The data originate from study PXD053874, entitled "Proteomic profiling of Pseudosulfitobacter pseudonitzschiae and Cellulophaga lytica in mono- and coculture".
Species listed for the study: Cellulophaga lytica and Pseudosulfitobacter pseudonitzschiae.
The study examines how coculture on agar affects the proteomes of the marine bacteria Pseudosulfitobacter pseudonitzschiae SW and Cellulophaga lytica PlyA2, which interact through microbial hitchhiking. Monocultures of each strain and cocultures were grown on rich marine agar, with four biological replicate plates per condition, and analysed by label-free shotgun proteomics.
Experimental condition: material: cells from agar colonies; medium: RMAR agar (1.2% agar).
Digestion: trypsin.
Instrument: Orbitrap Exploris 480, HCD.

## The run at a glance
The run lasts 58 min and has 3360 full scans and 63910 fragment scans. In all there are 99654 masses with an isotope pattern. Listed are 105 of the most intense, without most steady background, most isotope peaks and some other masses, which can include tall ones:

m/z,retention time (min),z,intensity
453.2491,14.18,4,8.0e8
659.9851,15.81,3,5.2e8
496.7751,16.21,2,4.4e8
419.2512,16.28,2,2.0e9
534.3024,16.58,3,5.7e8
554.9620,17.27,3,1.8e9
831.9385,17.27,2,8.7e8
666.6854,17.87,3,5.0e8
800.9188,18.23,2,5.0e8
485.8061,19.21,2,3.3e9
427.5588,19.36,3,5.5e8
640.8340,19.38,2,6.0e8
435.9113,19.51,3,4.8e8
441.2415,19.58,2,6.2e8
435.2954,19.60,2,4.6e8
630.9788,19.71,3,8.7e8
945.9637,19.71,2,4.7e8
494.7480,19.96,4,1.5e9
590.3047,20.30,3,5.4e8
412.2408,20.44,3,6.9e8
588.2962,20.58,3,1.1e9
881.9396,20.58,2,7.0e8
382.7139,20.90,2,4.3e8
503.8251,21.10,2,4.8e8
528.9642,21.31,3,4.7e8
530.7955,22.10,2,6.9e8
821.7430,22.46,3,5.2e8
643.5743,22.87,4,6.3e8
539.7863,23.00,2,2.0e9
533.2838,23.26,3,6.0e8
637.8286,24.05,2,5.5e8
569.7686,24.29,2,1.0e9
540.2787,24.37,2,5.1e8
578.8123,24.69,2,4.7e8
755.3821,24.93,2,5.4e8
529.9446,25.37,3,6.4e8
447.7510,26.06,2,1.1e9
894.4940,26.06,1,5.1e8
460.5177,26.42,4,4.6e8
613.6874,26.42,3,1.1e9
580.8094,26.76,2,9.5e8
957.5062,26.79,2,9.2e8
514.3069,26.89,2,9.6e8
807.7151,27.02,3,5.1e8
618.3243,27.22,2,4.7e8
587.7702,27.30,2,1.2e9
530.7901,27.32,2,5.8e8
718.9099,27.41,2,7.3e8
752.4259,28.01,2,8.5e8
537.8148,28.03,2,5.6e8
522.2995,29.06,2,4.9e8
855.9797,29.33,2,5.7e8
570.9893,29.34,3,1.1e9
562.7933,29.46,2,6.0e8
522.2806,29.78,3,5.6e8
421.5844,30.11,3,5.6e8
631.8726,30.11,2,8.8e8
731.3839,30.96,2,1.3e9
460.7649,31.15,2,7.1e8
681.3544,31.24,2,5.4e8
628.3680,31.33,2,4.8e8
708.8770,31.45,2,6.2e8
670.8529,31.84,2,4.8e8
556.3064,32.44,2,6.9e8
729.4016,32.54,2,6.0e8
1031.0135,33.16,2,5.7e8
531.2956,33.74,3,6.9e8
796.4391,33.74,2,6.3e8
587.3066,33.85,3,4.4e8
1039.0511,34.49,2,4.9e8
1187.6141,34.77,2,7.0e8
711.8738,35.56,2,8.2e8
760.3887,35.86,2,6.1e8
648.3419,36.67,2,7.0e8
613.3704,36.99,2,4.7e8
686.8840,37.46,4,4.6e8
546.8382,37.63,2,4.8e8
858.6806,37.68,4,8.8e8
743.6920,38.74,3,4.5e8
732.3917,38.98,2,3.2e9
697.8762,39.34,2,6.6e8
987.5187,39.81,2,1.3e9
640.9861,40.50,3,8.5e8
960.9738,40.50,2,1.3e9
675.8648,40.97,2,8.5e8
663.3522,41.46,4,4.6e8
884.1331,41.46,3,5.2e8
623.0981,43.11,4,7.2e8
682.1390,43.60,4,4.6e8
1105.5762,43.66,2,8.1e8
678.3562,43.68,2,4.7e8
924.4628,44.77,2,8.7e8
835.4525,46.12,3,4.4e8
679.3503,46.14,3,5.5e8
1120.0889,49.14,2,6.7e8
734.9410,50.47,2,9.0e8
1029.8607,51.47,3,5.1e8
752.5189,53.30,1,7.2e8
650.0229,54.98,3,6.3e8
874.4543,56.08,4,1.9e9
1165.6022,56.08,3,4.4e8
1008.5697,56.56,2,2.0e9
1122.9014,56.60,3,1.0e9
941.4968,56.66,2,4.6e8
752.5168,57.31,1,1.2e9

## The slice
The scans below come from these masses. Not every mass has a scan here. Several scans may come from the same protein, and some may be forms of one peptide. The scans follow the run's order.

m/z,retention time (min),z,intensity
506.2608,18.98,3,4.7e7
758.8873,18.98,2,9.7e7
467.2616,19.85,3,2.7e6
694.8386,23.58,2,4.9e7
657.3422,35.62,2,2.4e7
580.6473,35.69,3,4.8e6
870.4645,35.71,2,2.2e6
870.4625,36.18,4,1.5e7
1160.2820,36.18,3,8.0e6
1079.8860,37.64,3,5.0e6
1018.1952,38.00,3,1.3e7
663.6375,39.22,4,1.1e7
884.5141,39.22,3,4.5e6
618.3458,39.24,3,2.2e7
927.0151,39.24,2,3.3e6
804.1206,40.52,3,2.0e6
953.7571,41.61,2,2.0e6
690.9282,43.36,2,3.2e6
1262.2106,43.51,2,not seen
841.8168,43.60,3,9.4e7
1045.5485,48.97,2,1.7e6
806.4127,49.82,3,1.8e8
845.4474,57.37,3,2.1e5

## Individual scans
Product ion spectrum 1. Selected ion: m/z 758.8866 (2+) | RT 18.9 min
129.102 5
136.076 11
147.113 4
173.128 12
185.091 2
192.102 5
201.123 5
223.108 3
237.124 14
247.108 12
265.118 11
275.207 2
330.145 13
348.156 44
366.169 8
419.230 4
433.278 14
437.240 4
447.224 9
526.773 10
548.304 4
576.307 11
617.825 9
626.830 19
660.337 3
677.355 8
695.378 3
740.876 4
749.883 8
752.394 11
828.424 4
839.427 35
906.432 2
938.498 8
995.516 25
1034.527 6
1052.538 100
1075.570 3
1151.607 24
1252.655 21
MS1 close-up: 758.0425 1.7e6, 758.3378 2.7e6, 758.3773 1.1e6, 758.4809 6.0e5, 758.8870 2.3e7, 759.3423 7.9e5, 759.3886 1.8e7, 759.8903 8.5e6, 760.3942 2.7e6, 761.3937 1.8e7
Fragment assignments: {"129.102": "y1-H2O", "136.076": "Y immonium", "147.113": "y1", "173.128": "internal TV-CO", "201.123": "internal TV", "237.124": "a2", "247.108": "b2-H2O", "265.118": "b2", "275.207": "y2", "348.156": "b3-H2O", "366.169": "b3", "433.278": "y4", "447.224": "b4-H2O", "526.773": "y11^2", "548.304": "y5", "576.307": "y12^2", "617.825": "y13-H2O^2", "626.830": "y13^2", "660.337": "b7-H2O", "677.355": "y14^2", "695.378": "y6", "749.883": "precursor-H2O^2", "752.394": "y7", "839.427": "y8", "938.498": "y9", "995.516": "y10", "1034.527": "y11-H2O", "1052.538": "y11", "1151.607": "y12", "1252.655": "y13"}
First choice: YTTVGGVSGFDGTKK
P(correct): 0.99

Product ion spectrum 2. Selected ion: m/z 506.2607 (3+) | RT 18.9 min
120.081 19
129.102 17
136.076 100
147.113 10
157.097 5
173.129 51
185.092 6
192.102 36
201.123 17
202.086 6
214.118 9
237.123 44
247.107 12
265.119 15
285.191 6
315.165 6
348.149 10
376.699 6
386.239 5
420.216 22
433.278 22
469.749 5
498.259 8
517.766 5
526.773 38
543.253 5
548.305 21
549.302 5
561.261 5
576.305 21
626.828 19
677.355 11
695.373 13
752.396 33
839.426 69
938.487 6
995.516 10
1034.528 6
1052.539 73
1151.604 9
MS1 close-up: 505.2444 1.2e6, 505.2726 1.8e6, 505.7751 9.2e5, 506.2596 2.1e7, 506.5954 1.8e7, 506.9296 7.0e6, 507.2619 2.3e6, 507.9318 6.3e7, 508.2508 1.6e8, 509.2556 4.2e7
The same neutral mass as scan 1, in a different charge state and at about the same time. The peaks in common include scan 1's y9, y10, y11, y11^2, y12, y12^2, y13^2 and y14^2.
Fragment assignments: {"120.081": "F immonium", "129.102": "y1-H2O", "136.076": "Y immonium", "147.113": "y1", "157.097": "internal VG", "173.129": "internal TV-CO", "201.123": "internal TV", "214.118": "internal VGG", "237.123": "a2", "247.107": "b2-H2O", "265.119": "b2", "315.165": "internal TVGG", "376.699": "y7^2", "420.216": "y8^2", "433.278": "y4", "469.749": "y9^2", "498.259": "y10^2", "517.766": "y11-H2O^2", "526.773": "y11^2", "548.305": "y5", "561.261": "b6-H2O", "576.305": "y12^2", "626.828": "y13^2", "677.355": "y14^2", "695.373": "y6", "752.396": "y7", "839.426": "y8", "938.487": "y9", "995.516": "y10", "1034.528": "y11-H2O", "1052.539": "y11", "1151.604": "y12"}
First choice: YTTVGGVSGFDGTKK
P(correct): 0.99

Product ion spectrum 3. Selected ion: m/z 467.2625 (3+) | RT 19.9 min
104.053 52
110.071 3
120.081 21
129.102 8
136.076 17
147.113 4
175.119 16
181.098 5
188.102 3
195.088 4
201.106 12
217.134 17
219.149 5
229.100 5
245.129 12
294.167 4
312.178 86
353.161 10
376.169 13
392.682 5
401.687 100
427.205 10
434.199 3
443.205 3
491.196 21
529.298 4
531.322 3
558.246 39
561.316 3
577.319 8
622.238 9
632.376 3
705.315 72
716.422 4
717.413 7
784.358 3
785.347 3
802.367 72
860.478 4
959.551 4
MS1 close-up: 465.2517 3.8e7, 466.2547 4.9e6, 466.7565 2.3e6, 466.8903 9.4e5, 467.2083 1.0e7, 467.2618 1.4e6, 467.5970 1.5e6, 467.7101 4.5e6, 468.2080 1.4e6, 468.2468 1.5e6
Fragment assignments: {"110.071": "H immonium", "120.081": "F immonium", "175.119": "y1", "219.149": "a2", "531.322": "y4", "577.319": "y10^2", "632.376": "y5", "860.478": "y7", "959.551": "y8"}
First choice: FVGHVDLTEVKR
P(correct): 0.90
Probable second peptide in the scan: MPFMDHR (2+, m/z 467.21): b2 229.100, y2 312.178, b3 376.169, y3 427.205, y4 558.246, b5 622.238, y5 705.315, y6 802.367

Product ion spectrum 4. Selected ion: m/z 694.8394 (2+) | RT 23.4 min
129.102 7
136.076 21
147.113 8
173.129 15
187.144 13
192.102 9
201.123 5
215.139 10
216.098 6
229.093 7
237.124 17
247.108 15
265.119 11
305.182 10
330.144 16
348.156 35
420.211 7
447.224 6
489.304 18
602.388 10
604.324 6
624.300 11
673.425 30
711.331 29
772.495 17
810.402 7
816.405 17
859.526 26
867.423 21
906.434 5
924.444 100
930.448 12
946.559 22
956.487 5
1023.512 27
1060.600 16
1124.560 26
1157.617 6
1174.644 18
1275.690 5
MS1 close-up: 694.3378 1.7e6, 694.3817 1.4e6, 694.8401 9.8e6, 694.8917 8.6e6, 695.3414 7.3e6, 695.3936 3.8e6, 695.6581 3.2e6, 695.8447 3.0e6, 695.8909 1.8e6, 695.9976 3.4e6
Relative to scan 1, the neutral mass is about 128.09 Da lighter. Shared peaks include that scan's b2 and y1. Shifted by that mass: scan 1's y4 to 305.182 (y3 here), y5 to 420.211 (y4 here), y7 to 624.300 (y6 here), y8 to 711.331 (y7 here), y9 to 810.402 (y8 here).
Fragment assignments: {"129.102": "y1-H2O", "136.076": "Y immonium", "147.113": "y1", "173.129": "internal TV-CO", "201.123": "internal TV", "237.124": "a2", "247.108": "b2-H2O", "265.119": "b2", "305.182": "y3", "348.156": "b3-H2O", "420.211": "y4", "447.224": "b4-H2O", "624.300": "y6", "711.331": "y7", "810.402": "y8", "867.423": "y9", "906.434": "y10-H2O", "924.444": "y10", "1023.512": "y11", "1124.560": "y12"}
First choice: YTTVGGVSGFDGTK
P(correct): 0.99
Probable second peptide in the scan: ITNNSSVAISAAIK (2+, m/z 694.89): b2 215.139, y5 489.304, y6 602.388, y7 673.425, y8 772.495, y9 859.526, y10 946.559, y11 1060.600, y12 1174.644, y13 1275.690

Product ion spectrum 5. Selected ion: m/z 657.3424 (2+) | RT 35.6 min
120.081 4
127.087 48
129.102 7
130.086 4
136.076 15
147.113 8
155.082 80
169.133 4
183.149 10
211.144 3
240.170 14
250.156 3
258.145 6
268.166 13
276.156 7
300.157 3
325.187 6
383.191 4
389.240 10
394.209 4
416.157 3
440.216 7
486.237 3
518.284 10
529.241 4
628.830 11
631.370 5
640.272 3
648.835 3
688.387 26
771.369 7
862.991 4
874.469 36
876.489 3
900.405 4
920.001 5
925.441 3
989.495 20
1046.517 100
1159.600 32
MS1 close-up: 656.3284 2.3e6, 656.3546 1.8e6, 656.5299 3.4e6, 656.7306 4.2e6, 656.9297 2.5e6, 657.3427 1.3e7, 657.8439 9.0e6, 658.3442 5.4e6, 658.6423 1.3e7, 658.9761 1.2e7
Fragment assignments: {"127.087": "a2", "129.102": "y1-H2O", "130.086": "y1-NH3", "147.113": "y1", "155.082": "b2", "183.149": "internal PI-CO", "211.144": "internal PI", "240.170": "a3", "250.156": "b3-H2O", "258.145": "y2-H2O", "268.166": "b3", "276.156": "y2", "300.157": "internal GLE", "325.187": "b4", "383.191": "internal PIGD", "389.240": "y3", "416.157": "internal GDWG", "440.216": "b5", "486.237": "internal WGLE", "518.284": "y4", "628.830": "y11^2", "631.370": "y5", "688.387": "y6", "874.469": "y7", "925.441": "b9", "989.495": "y8", "1046.517": "y9", "1159.600": "y10"}
First choice: GPIGDWGLEIEK
P(correct): 0.99

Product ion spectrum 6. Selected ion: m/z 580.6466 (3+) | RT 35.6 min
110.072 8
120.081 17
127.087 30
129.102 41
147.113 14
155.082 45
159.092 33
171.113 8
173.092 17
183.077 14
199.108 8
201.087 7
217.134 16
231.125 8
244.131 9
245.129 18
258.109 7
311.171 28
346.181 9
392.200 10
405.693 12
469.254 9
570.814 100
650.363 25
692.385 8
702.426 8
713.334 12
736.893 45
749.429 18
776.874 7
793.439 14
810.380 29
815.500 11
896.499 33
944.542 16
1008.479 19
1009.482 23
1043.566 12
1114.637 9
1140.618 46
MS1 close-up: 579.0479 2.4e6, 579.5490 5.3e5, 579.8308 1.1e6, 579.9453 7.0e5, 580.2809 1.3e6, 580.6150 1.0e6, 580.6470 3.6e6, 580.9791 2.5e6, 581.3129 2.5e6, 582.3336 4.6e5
Relative to scan 5, the neutral mass is about 426.25 Da heavier. Recurring here: that scan's b2 and y1. Moved by the same mass: that scan's y3 to 815.500 (y7 here), y4 to 944.542 (y8 here), y6 to 1114.637 (y10 here).
Fragment assignments: {"127.087": "a2", "129.102": "y1-H2O", "147.113": "y1", "155.082": "b2", "159.092": "W immonium", "736.893": "y13^2", "793.439": "y14^2", "815.500": "y7", "944.542": "y8", "1114.637": "y10"}
First choice: GPIGDWGLEIEKNAIK
P(correct): 0.90

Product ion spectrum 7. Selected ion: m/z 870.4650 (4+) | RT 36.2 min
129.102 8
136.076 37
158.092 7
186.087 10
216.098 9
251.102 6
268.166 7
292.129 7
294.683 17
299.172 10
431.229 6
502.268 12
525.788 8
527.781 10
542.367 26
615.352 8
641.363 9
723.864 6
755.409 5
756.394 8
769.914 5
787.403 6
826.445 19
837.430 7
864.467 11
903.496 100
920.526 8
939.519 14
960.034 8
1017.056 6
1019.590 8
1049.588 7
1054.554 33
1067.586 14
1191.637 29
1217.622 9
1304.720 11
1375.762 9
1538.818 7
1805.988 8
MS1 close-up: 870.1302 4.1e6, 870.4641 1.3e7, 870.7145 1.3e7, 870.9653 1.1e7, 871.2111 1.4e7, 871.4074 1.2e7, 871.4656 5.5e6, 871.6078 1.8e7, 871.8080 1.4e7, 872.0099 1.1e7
Fragment assignments: {"129.102": "y1-H2O", "136.076": "Y immonium", "158.092": "a2", "186.087": "b2", "216.098": "internal TN", "268.166": "internal IPG", "292.129": "internal YQ", "299.172": "b3", "431.229": "internal PGIY", "502.268": "internal PGIYA", "527.781": "b10^2", "542.367": "y5", "615.352": "internal PGIYAI", "641.363": "b6", "723.864": "b13^2", "755.409": "b7", "769.914": "y14^2", "826.445": "b8", "837.430": "b15^2", "903.496": "y17^2", "920.526": "y8", "939.519": "b9", "960.034": "y18^2", "1017.056": "y19^2", "1019.590": "y9", "1054.554": "b10", "1067.586": "y20^2", "1191.637": "y11", "1217.622": "b11", "1304.720": "y12", "1375.762": "y13", "1538.818": "y14", "1805.988": "y17"}
First choice: NAIKVDNALDYQTNIPGIYAIGDVNTYPGKLK
P(correct): 0.99

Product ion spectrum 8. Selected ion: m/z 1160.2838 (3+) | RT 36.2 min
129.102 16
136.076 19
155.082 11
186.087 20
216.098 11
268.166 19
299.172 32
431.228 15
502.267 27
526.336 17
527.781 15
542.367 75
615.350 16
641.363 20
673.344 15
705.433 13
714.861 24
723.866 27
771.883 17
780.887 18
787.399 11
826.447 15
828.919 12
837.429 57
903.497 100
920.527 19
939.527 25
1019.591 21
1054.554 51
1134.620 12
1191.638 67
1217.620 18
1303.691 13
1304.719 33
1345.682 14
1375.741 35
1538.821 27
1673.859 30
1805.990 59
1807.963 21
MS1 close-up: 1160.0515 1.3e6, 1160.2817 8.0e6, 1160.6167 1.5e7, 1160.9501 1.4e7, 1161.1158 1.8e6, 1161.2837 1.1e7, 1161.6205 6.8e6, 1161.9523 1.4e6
The same neutral mass as scan 7, in a different charge state and at about the same time. Recurring here: scan 7's y5, y8, y9, y11, y12, y14, y17 and y17^2.
Fragment assignments: {"129.102": "y1-H2O", "136.076": "Y immonium", "155.082": "internal PG", "186.087": "b2", "216.098": "internal TN", "268.166": "internal IPG", "299.172": "b3", "431.228": "internal PGIY", "502.267": "internal PGIYA", "526.336": "b5", "527.781": "b10^2", "542.367": "y5", "615.350": "internal PGIYAI", "641.363": "b6", "673.344": "b12^2", "705.433": "y6", "714.861": "b13-H2O^2", "723.866": "b13^2", "771.883": "b14-H2O^2", "780.887": "b14^2", "826.447": "b8", "828.919": "b15-NH3^2", "837.429": "b15^2", "903.497": "y17^2", "920.527": "y8", "939.527": "b9", "1019.591": "y9", "1054.554": "b10", "1134.620": "y10", "1191.638": "y11", "1217.620": "b11", "1304.719": "y12", "1345.682": "b12", "1538.821": "y14", "1673.859": "b15", "1805.990": "y17"}
First choice: NAIKVDNALDYQTNIPGIYAIGDVNTYPGKLK
P(correct): 0.99

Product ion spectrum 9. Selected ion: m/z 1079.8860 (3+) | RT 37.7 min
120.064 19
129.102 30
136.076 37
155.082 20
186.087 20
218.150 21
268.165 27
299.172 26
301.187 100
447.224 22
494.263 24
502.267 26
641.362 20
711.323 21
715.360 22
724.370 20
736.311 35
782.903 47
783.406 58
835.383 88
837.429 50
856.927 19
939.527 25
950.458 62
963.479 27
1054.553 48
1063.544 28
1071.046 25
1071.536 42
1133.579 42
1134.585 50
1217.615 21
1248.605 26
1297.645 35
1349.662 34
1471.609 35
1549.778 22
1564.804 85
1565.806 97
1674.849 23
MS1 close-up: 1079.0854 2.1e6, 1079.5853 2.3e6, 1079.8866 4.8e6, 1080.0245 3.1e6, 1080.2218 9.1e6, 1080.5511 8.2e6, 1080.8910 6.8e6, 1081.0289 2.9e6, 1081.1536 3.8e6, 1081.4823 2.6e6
Relative to scan 8, the neutral mass is about 241.19 Da lighter. Shared peaks include that scan's b2, b3, b6, b9, b10, b11 and b15^2. Moved by the same mass, divided by the ion's charge: scan 8's y11 to 950.458 (y9 here), y12 to 1063.544 (y10 here), y14 to 1297.645 (y12 here), y17 to 1564.804 (y15 here), y17^2 to 782.903 (y15^2 here).
Fragment assignments: {"129.102": "y1-H2O", "136.076": "Y immonium", "155.082": "internal PG", "186.087": "b2", "268.165": "internal IPG", "299.172": "b3", "301.187": "y3", "447.224": "y8^2", "502.267": "internal PGIYA", "641.362": "b6", "782.903": "y15^2", "783.406": "y15^2 isotope", "837.429": "b15^2", "939.527": "b9", "950.458": "y9", "1054.553": "b10", "1063.544": "y10", "1134.585": "y11", "1217.615": "b11", "1297.645": "y12", "1564.804": "y15", "1565.806": "y15 isotope"}
First choice: NAIKVDNALDYQTNIPGIYAIGDVNTYPGK
P(correct): 0.90
Probable second peptide in the scan: FGIEYSLTDGLKPEDFEAK (2+, m/z 1080.03): y2 218.150, y4 494.263, y7 835.383, y8 963.479, y10 1133.579, y11 1248.605, y12 1349.662, y14 1549.778

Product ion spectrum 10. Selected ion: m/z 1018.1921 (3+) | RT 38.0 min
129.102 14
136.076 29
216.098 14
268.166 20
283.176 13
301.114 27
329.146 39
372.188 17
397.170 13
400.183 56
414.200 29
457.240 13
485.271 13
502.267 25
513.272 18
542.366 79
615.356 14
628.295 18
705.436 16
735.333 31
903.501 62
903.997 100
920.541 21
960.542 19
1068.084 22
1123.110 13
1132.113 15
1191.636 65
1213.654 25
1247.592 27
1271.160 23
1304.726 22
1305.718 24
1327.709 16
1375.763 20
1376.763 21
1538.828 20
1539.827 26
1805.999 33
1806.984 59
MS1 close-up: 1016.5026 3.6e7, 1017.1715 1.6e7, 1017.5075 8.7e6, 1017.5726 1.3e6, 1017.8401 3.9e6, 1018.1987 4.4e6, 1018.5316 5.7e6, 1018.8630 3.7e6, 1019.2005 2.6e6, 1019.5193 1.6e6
Compared with scan 8, the neutral mass is about 426.28 Da lighter. Recurring here: that scan's y5, y6, y11, y12, y14, y17 and y17^2. Shifted by that mass: scan 8's b8 to 400.183 (b4 here), b15 to 1247.592 (b11 here).
Fragment assignments: {"129.102": "y1-H2O", "136.076": "Y immonium", "216.098": "internal TN", "268.166": "internal IPG", "283.176": "internal PGK", "301.114": "internal DNA", "329.146": "b3", "372.188": "a4", "400.183": "b4", "414.200": "internal DNAL", "457.240": "internal QTNI", "485.271": "a5", "502.267": "internal PGIYA", "513.272": "b5", "542.366": "y5", "615.356": "internal PGIYAI", "628.295": "b6", "705.436": "y6", "903.501": "y17^2", "903.997": "y17^2 isotope", "1123.110": "y21-NH3^2", "1191.636": "y11", "1247.592": "b11", "1304.726": "y12", "1305.718": "y12 isotope", "1375.763": "y13", "1376.763": "y13 isotope", "1538.828": "y14", "1539.827": "y14 isotope", "1805.999": "y17"}
First choice: VDNALDYQTNIPGIYAIGDVNTYPGKLK
P(correct): 0.90

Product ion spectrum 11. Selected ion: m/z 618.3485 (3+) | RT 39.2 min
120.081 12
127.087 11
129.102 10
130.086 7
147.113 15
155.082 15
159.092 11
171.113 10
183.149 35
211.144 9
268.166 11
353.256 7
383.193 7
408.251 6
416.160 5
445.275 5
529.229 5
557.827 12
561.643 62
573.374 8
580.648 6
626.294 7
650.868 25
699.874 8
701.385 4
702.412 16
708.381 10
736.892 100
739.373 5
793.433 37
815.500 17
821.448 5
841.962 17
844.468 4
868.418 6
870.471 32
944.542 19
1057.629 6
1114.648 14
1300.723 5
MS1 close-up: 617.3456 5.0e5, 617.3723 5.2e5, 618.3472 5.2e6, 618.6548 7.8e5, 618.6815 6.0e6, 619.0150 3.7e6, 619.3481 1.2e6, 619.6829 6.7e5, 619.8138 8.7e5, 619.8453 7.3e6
Relative to scan 6, the neutral mass is about 113.11 Da heavier. Shared peaks include scan 6's y1, y7, y8, y10, y13^2 and y14^2.
Fragment assignments: {"127.087": "internal GP-CO", "129.102": "y1-H2O", "130.086": "y1-NH3", "147.113": "y1", "155.082": "internal GP", "159.092": "W immonium", "171.113": "b2", "183.149": "internal PI-CO", "211.144": "internal PI", "268.166": "b3", "383.193": "internal PIGD", "408.251": "y7^2", "416.160": "internal GDWG", "445.275": "y4", "557.827": "y10^2", "561.643": "y15^3", "573.374": "y5", "580.648": "y16^3", "626.294": "internal PIGDWG", "650.868": "y11^2", "699.874": "y12-NH3^2", "702.412": "y6", "708.381": "y12^2", "736.892": "y13^2", "739.373": "b7", "793.433": "y14^2", "815.500": "y7", "841.962": "y15^2", "870.471": "y16^2", "944.542": "y8", "1057.629": "y9", "1114.648": "y10", "1300.723": "y11"}
First choice: LGPIGDWGLEIEKNAIK
P(correct): 0.99

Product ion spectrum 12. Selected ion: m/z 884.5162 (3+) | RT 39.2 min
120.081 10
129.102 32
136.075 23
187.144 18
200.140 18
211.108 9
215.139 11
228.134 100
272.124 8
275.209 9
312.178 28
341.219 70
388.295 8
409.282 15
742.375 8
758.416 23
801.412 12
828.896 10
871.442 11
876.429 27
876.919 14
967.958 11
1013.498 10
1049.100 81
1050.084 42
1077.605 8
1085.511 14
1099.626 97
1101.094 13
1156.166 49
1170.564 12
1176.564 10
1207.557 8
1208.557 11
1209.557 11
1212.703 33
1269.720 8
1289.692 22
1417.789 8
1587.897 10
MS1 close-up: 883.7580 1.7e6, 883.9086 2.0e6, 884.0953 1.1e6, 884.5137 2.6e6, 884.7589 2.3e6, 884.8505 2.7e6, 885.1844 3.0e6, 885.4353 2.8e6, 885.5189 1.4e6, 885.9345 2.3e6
Fragment assignments: {"129.102": "y1-H2O", "187.144": "internal IT-CO", "200.140": "a2", "211.108": "b2-NH3", "215.139": "internal IT", "228.134": "b2", "275.209": "y2", "341.219": "b3", "388.295": "y3", "1049.100": "y20^2", "1099.626": "y21^2", "1156.166": "y22^2", "1212.703": "y23^2", "1269.720": "y24^2", "1289.692": "y12", "1417.789": "y13", "1587.897": "y15"}
First choice: INLITPAEIVGLKGDDTLTAVEIKK
P(correct): 0.90

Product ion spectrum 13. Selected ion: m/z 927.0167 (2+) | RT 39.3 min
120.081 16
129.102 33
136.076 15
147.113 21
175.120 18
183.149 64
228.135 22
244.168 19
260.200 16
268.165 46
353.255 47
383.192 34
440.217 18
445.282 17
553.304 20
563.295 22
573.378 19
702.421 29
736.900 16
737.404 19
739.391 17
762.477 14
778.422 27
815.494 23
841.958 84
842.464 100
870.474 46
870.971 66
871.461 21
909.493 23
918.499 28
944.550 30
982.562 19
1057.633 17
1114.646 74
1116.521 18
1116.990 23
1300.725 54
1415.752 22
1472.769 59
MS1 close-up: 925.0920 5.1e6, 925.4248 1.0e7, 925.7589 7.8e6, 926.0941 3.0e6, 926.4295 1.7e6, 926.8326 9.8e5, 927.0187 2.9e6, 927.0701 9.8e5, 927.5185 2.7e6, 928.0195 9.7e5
Same neutral mass as scan 11, at another charge and at about the same time. Shared peaks include scan 11's y7, y8, y9, y10, y11, y13^2, y15^2 and y16^2.
Fragment assignments: {"129.102": "y1-H2O", "147.113": "y1", "260.200": "y2", "268.165": "b3", "383.192": "internal PIGD", "445.282": "y4", "553.304": "b6", "573.378": "y5", "702.421": "y6", "736.900": "y13^2", "737.404": "y13^2 isotope", "739.391": "b7", "815.494": "y7", "841.958": "y15^2", "842.464": "y15^2 isotope", "870.474": "y16^2", "870.971": "y16^2 isotope", "909.493": "b9", "918.499": "precursor-NH3^2", "944.550": "y8", "1057.633": "y9", "1114.646": "y10", "1300.725": "y11", "1415.752": "y12", "1472.769": "y13"}
First choice: LGPIGDWGLEIEKNAIK
P(correct): 0.99

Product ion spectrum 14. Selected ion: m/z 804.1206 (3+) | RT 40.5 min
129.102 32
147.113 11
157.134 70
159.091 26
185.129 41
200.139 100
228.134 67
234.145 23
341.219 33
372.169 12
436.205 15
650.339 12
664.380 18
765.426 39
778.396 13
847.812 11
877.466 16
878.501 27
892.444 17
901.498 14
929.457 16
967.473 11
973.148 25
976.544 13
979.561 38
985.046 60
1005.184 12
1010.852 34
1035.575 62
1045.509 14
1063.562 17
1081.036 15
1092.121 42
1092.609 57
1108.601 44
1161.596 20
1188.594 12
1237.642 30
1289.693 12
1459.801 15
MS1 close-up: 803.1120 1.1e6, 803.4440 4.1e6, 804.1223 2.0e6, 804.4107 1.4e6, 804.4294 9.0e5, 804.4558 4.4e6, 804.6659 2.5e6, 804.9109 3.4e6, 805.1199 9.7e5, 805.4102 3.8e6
Against scan 12, the neutral mass is about 241.19 Da lighter. Moved by the same mass, divided by the ion's charge: scan 12's y3 to 147.113 (y1 here), y22^2 to 1035.575 (y20^2 here), y23^2 to 1092.121 (y21^2 here).
Fragment assignments: {"129.102": "y1-H2O", "147.113": "y1", "200.139": "a2", "228.134": "b2", "341.219": "b3", "985.046": "y19^2", "1035.575": "y20^2", "1092.121": "y21^2", "1161.596": "y11", "1289.693": "y12", "1459.801": "y14"}
First choice: NLITPAEIVGLKGDDTLTAVEIK
P(correct): 0.90

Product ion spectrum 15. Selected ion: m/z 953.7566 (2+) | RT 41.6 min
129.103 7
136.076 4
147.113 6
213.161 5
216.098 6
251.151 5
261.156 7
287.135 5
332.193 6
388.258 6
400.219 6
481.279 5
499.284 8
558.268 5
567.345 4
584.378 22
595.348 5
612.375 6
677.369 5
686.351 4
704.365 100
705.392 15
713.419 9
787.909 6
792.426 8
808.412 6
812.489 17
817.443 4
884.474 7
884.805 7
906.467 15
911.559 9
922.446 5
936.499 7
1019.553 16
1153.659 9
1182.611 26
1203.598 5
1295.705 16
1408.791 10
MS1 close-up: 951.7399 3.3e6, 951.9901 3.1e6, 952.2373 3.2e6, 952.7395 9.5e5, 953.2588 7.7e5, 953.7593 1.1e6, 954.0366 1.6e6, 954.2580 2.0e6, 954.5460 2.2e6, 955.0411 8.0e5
Fragment assignments: no assignments
First choice: none found
A peptide near this m/z would explain some peaks: LVNTALLYLNSPYLAGGK (2+, m/z 954.04): y1 147.113, b2 213.161, y3 261.156, y4 332.193, b5 499.284, b6 612.375, y7 705.392, y8 792.426, y9 906.467, y10 1019.553, y11 1182.611, y12 1295.705, y13 1408.791

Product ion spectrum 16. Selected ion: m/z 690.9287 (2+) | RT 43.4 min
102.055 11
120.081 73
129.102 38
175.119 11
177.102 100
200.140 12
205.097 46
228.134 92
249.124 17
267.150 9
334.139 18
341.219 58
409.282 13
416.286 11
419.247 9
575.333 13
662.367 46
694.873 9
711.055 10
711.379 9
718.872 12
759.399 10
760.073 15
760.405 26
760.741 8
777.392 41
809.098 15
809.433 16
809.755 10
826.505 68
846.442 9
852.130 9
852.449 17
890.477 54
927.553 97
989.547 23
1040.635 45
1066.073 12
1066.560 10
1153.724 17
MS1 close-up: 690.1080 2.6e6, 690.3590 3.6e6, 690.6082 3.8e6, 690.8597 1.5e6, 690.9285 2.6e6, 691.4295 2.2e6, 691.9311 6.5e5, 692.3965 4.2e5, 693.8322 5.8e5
Fragment assignments: {"102.055": "E immonium", "129.102": "y1-H2O", "200.140": "a2", "228.134": "b2", "341.219": "b3", "416.286": "y4", "826.505": "y8", "927.553": "y9", "1040.635": "y10", "1153.724": "y11"}
First choice: INLITPAEIVGLK
P(correct): 0.90

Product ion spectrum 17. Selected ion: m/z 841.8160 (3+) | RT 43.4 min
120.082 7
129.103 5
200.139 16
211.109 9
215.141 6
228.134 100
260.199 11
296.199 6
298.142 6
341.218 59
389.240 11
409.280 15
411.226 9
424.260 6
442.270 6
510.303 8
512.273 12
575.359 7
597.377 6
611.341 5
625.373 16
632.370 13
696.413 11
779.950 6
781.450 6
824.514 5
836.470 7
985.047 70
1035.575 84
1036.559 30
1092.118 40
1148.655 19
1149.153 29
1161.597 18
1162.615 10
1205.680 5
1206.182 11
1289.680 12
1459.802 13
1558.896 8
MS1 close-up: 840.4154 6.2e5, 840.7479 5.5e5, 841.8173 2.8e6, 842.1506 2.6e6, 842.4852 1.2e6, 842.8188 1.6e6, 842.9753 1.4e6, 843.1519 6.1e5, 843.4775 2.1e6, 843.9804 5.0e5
Compared with scan 14, this peptide measures about 113.09 Da heavier. Recurring here: that scan's y11, y12, y14, y19^2, y20^2 and y21^2. Moved by the same mass: scan 14's b2 to 341.218 (b3 here), y1 to 260.199 (y2 here).
Fragment assignments: {"129.103": "y1-H2O", "200.139": "a2", "211.109": "b2-NH3", "215.141": "internal IT", "228.134": "b2", "260.199": "y2", "298.142": "internal PAE", "341.218": "b3", "389.240": "y3", "411.226": "internal PAEI", "442.270": "internal NLIT", "779.950": "y15^2", "836.470": "y16^2", "985.047": "y19^2", "1035.575": "y20^2", "1092.118": "y21^2", "1148.655": "y22^2", "1149.153": "y22^2 isotope", "1161.597": "y11", "1205.680": "y23^2", "1206.182": "y23^2 isotope", "1289.680": "y12", "1459.802": "y14", "1558.896": "y15"}
First choice: INLITPAEIVGLKGDDTLTAVEIK
P(correct): 0.99

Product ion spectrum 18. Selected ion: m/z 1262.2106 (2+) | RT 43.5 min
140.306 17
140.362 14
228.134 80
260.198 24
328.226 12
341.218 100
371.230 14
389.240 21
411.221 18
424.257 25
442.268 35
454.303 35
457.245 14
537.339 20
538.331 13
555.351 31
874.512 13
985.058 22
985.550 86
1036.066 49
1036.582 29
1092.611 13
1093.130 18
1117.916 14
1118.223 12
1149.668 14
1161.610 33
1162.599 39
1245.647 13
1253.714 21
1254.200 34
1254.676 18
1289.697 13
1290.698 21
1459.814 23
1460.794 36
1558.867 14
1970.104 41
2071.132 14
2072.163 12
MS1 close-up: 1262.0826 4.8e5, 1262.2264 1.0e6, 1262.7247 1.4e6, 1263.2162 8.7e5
The same neutral mass as scan 17, at another charge and at about the same time. Recurring here: scan 17's b2, b3, y2, y3, y11, y12, y14 and y15.
Fragment assignments: {"228.134": "b2", "260.198": "y2", "328.226": "internal LIT", "341.218": "b3", "371.230": "y3-H2O", "389.240": "y3", "411.221": "internal PAEI", "442.268": "internal NLIT", "454.303": "b4", "537.339": "b5-H2O", "555.351": "b5", "1161.610": "y11", "1253.714": "precursor-NH3^2", "1289.697": "y12", "1459.814": "y14", "1558.867": "y15"}
First choice: INLITPAEIVGLKGDDTLTAVEIK
P(correct): 0.90

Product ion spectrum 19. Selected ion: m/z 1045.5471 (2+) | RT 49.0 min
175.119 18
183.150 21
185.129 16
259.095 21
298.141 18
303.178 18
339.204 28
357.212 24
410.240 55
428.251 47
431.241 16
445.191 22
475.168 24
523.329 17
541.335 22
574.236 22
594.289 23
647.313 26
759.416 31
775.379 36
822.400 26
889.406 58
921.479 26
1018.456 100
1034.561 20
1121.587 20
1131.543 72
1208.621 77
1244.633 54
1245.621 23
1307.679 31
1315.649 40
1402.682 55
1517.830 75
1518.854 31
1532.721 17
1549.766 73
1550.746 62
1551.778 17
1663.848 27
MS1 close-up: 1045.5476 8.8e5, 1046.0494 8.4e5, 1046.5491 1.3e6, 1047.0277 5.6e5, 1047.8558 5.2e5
Fragment assignments: {"175.119": "y1", "185.129": "b2", "303.178": "y3", "339.204": "b4-H2O", "357.212": "b4", "410.240": "b5-H2O", "428.251": "b5", "431.241": "y4", "523.329": "b6-H2O", "541.335": "b6", "647.313": "y6", "775.379": "y8", "889.406": "y9", "1018.456": "y10", "1131.543": "y11", "1244.633": "y12", "1315.649": "y13", "1402.682": "y14", "1532.721": "y15-NH3", "1549.766": "y15"}
First choice: AIATAIFSALLENGASEQGAR
P(correct): 0.99

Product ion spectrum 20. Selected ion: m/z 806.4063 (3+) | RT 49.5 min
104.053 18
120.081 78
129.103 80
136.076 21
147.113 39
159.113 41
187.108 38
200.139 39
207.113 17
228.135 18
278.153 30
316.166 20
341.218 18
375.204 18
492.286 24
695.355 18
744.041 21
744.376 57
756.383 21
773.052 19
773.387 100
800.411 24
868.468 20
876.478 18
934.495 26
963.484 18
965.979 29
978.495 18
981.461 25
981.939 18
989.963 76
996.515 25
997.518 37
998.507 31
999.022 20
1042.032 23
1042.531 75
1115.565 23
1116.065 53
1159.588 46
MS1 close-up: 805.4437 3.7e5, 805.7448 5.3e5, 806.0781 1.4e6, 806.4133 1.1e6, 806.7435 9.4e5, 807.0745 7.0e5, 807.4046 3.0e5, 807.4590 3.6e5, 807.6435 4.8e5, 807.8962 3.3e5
Fragment assignments: no assignments
First choice: no peptide assigned

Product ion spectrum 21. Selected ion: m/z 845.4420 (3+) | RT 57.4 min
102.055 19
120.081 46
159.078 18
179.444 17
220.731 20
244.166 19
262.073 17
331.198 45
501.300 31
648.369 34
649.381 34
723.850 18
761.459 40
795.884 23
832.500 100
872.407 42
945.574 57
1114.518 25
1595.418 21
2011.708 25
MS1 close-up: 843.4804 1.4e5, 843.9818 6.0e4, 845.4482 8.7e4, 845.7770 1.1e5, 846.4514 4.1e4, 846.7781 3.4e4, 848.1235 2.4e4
Fragment assignments: {"102.055": "E immonium", "120.081": "F immonium", "159.078": "b2", "244.166": "y2", "331.198": "y3", "501.300": "y5", "648.369": "y6", "761.459": "y7", "832.500": "y8", "872.407": "b8", "945.574": "y9", "1114.518": "b10"}
First choice: TGEEENLVLEVDNFIALFGLSPK
P(correct): 0.90

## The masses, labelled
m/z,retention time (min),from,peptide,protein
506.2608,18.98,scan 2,YTTVGGVSGFDGTKK,Ferredoxin--NADP reductase (F0RD24)
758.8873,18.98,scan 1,YTTVGGVSGFDGTKK,Ferredoxin--NADP reductase (F0RD24)
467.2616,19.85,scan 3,FVGHVDLTEVKR,atpG
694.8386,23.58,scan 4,YTTVGGVSGFDGTK,Ferredoxin--NADP reductase (F0RD24)
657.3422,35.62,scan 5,GPIGDWGLEIEK,Ferredoxin--NADP reductase (F0RD24)
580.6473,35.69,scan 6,GPIGDWGLEIEKNAIK,Ferredoxin--NADP reductase (F0RD24)
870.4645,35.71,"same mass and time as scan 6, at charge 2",GPIGDWGLEIEKNAIK,Ferredoxin--NADP reductase (F0RD24)
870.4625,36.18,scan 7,NAIKVDNALDYQTNIPGIYAIGDVNTYPGKLK,Ferredoxin--NADP reductase (F0RD24)
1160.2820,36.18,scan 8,NAIKVDNALDYQTNIPGIYAIGDVNTYPGKLK,Ferredoxin--NADP reductase (F0RD24)
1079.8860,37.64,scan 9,NAIKVDNALDYQTNIPGIYAIGDVNTYPGK,Ferredoxin--NADP reductase (F0RD24)
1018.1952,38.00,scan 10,VDNALDYQTNIPGIYAIGDVNTYPGKLK,Ferredoxin--NADP reductase (F0RD24)
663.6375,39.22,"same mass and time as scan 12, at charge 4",INLITPAEIVGLKGDDTLTAVEIKK,Ferredoxin--NADP reductase (F0RD24)
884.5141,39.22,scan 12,INLITPAEIVGLKGDDTLTAVEIKK,Ferredoxin--NADP reductase (F0RD24)
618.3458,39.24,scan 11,LGPIGDWGLEIEKNAIK,Ferredoxin--NADP reductase (F0RD24)
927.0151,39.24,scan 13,LGPIGDWGLEIEKNAIK,Ferredoxin--NADP reductase (F0RD24)
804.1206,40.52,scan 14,NLITPAEIVGLKGDDTLTAVEIK,Ferredoxin--NADP reductase (F0RD24)
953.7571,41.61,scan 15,unlabelled,-
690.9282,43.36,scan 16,INLITPAEIVGLK,Ferredoxin--NADP reductase (F0RD24)
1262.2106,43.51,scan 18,INLITPAEIVGLKGDDTLTAVEIK,Ferredoxin--NADP reductase (F0RD24)
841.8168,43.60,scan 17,INLITPAEIVGLKGDDTLTAVEIK,Ferredoxin--NADP reductase (F0RD24)
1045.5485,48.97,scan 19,AIATAIFSALLENGASEQGAR,atpG
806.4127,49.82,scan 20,unlabelled,-
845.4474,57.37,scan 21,TGEEENLVLEVDNFIALFGLSPK,Ferredoxin--NADP reductase (F0RD24)

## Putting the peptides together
- Scans 1, 2, 4, 5, 6, 7, 8, 9, 10, 11, 12, 13, 14, 16, 17, 18 and 21: 13 peptides of Ferredoxin--NADP reductase (Celly_0879, F0RD24). These scans cover residues 205-297 and 327-341 of its 352 residues.
- Scans 3 and 19: 2 peptides of ATP synthase gamma chain (atpG, A0A9Q2NJM8, Pseudosulfitobacter pseudonitzschiae). These scans cover residues 137-148 and 229-249 of its 293 residues.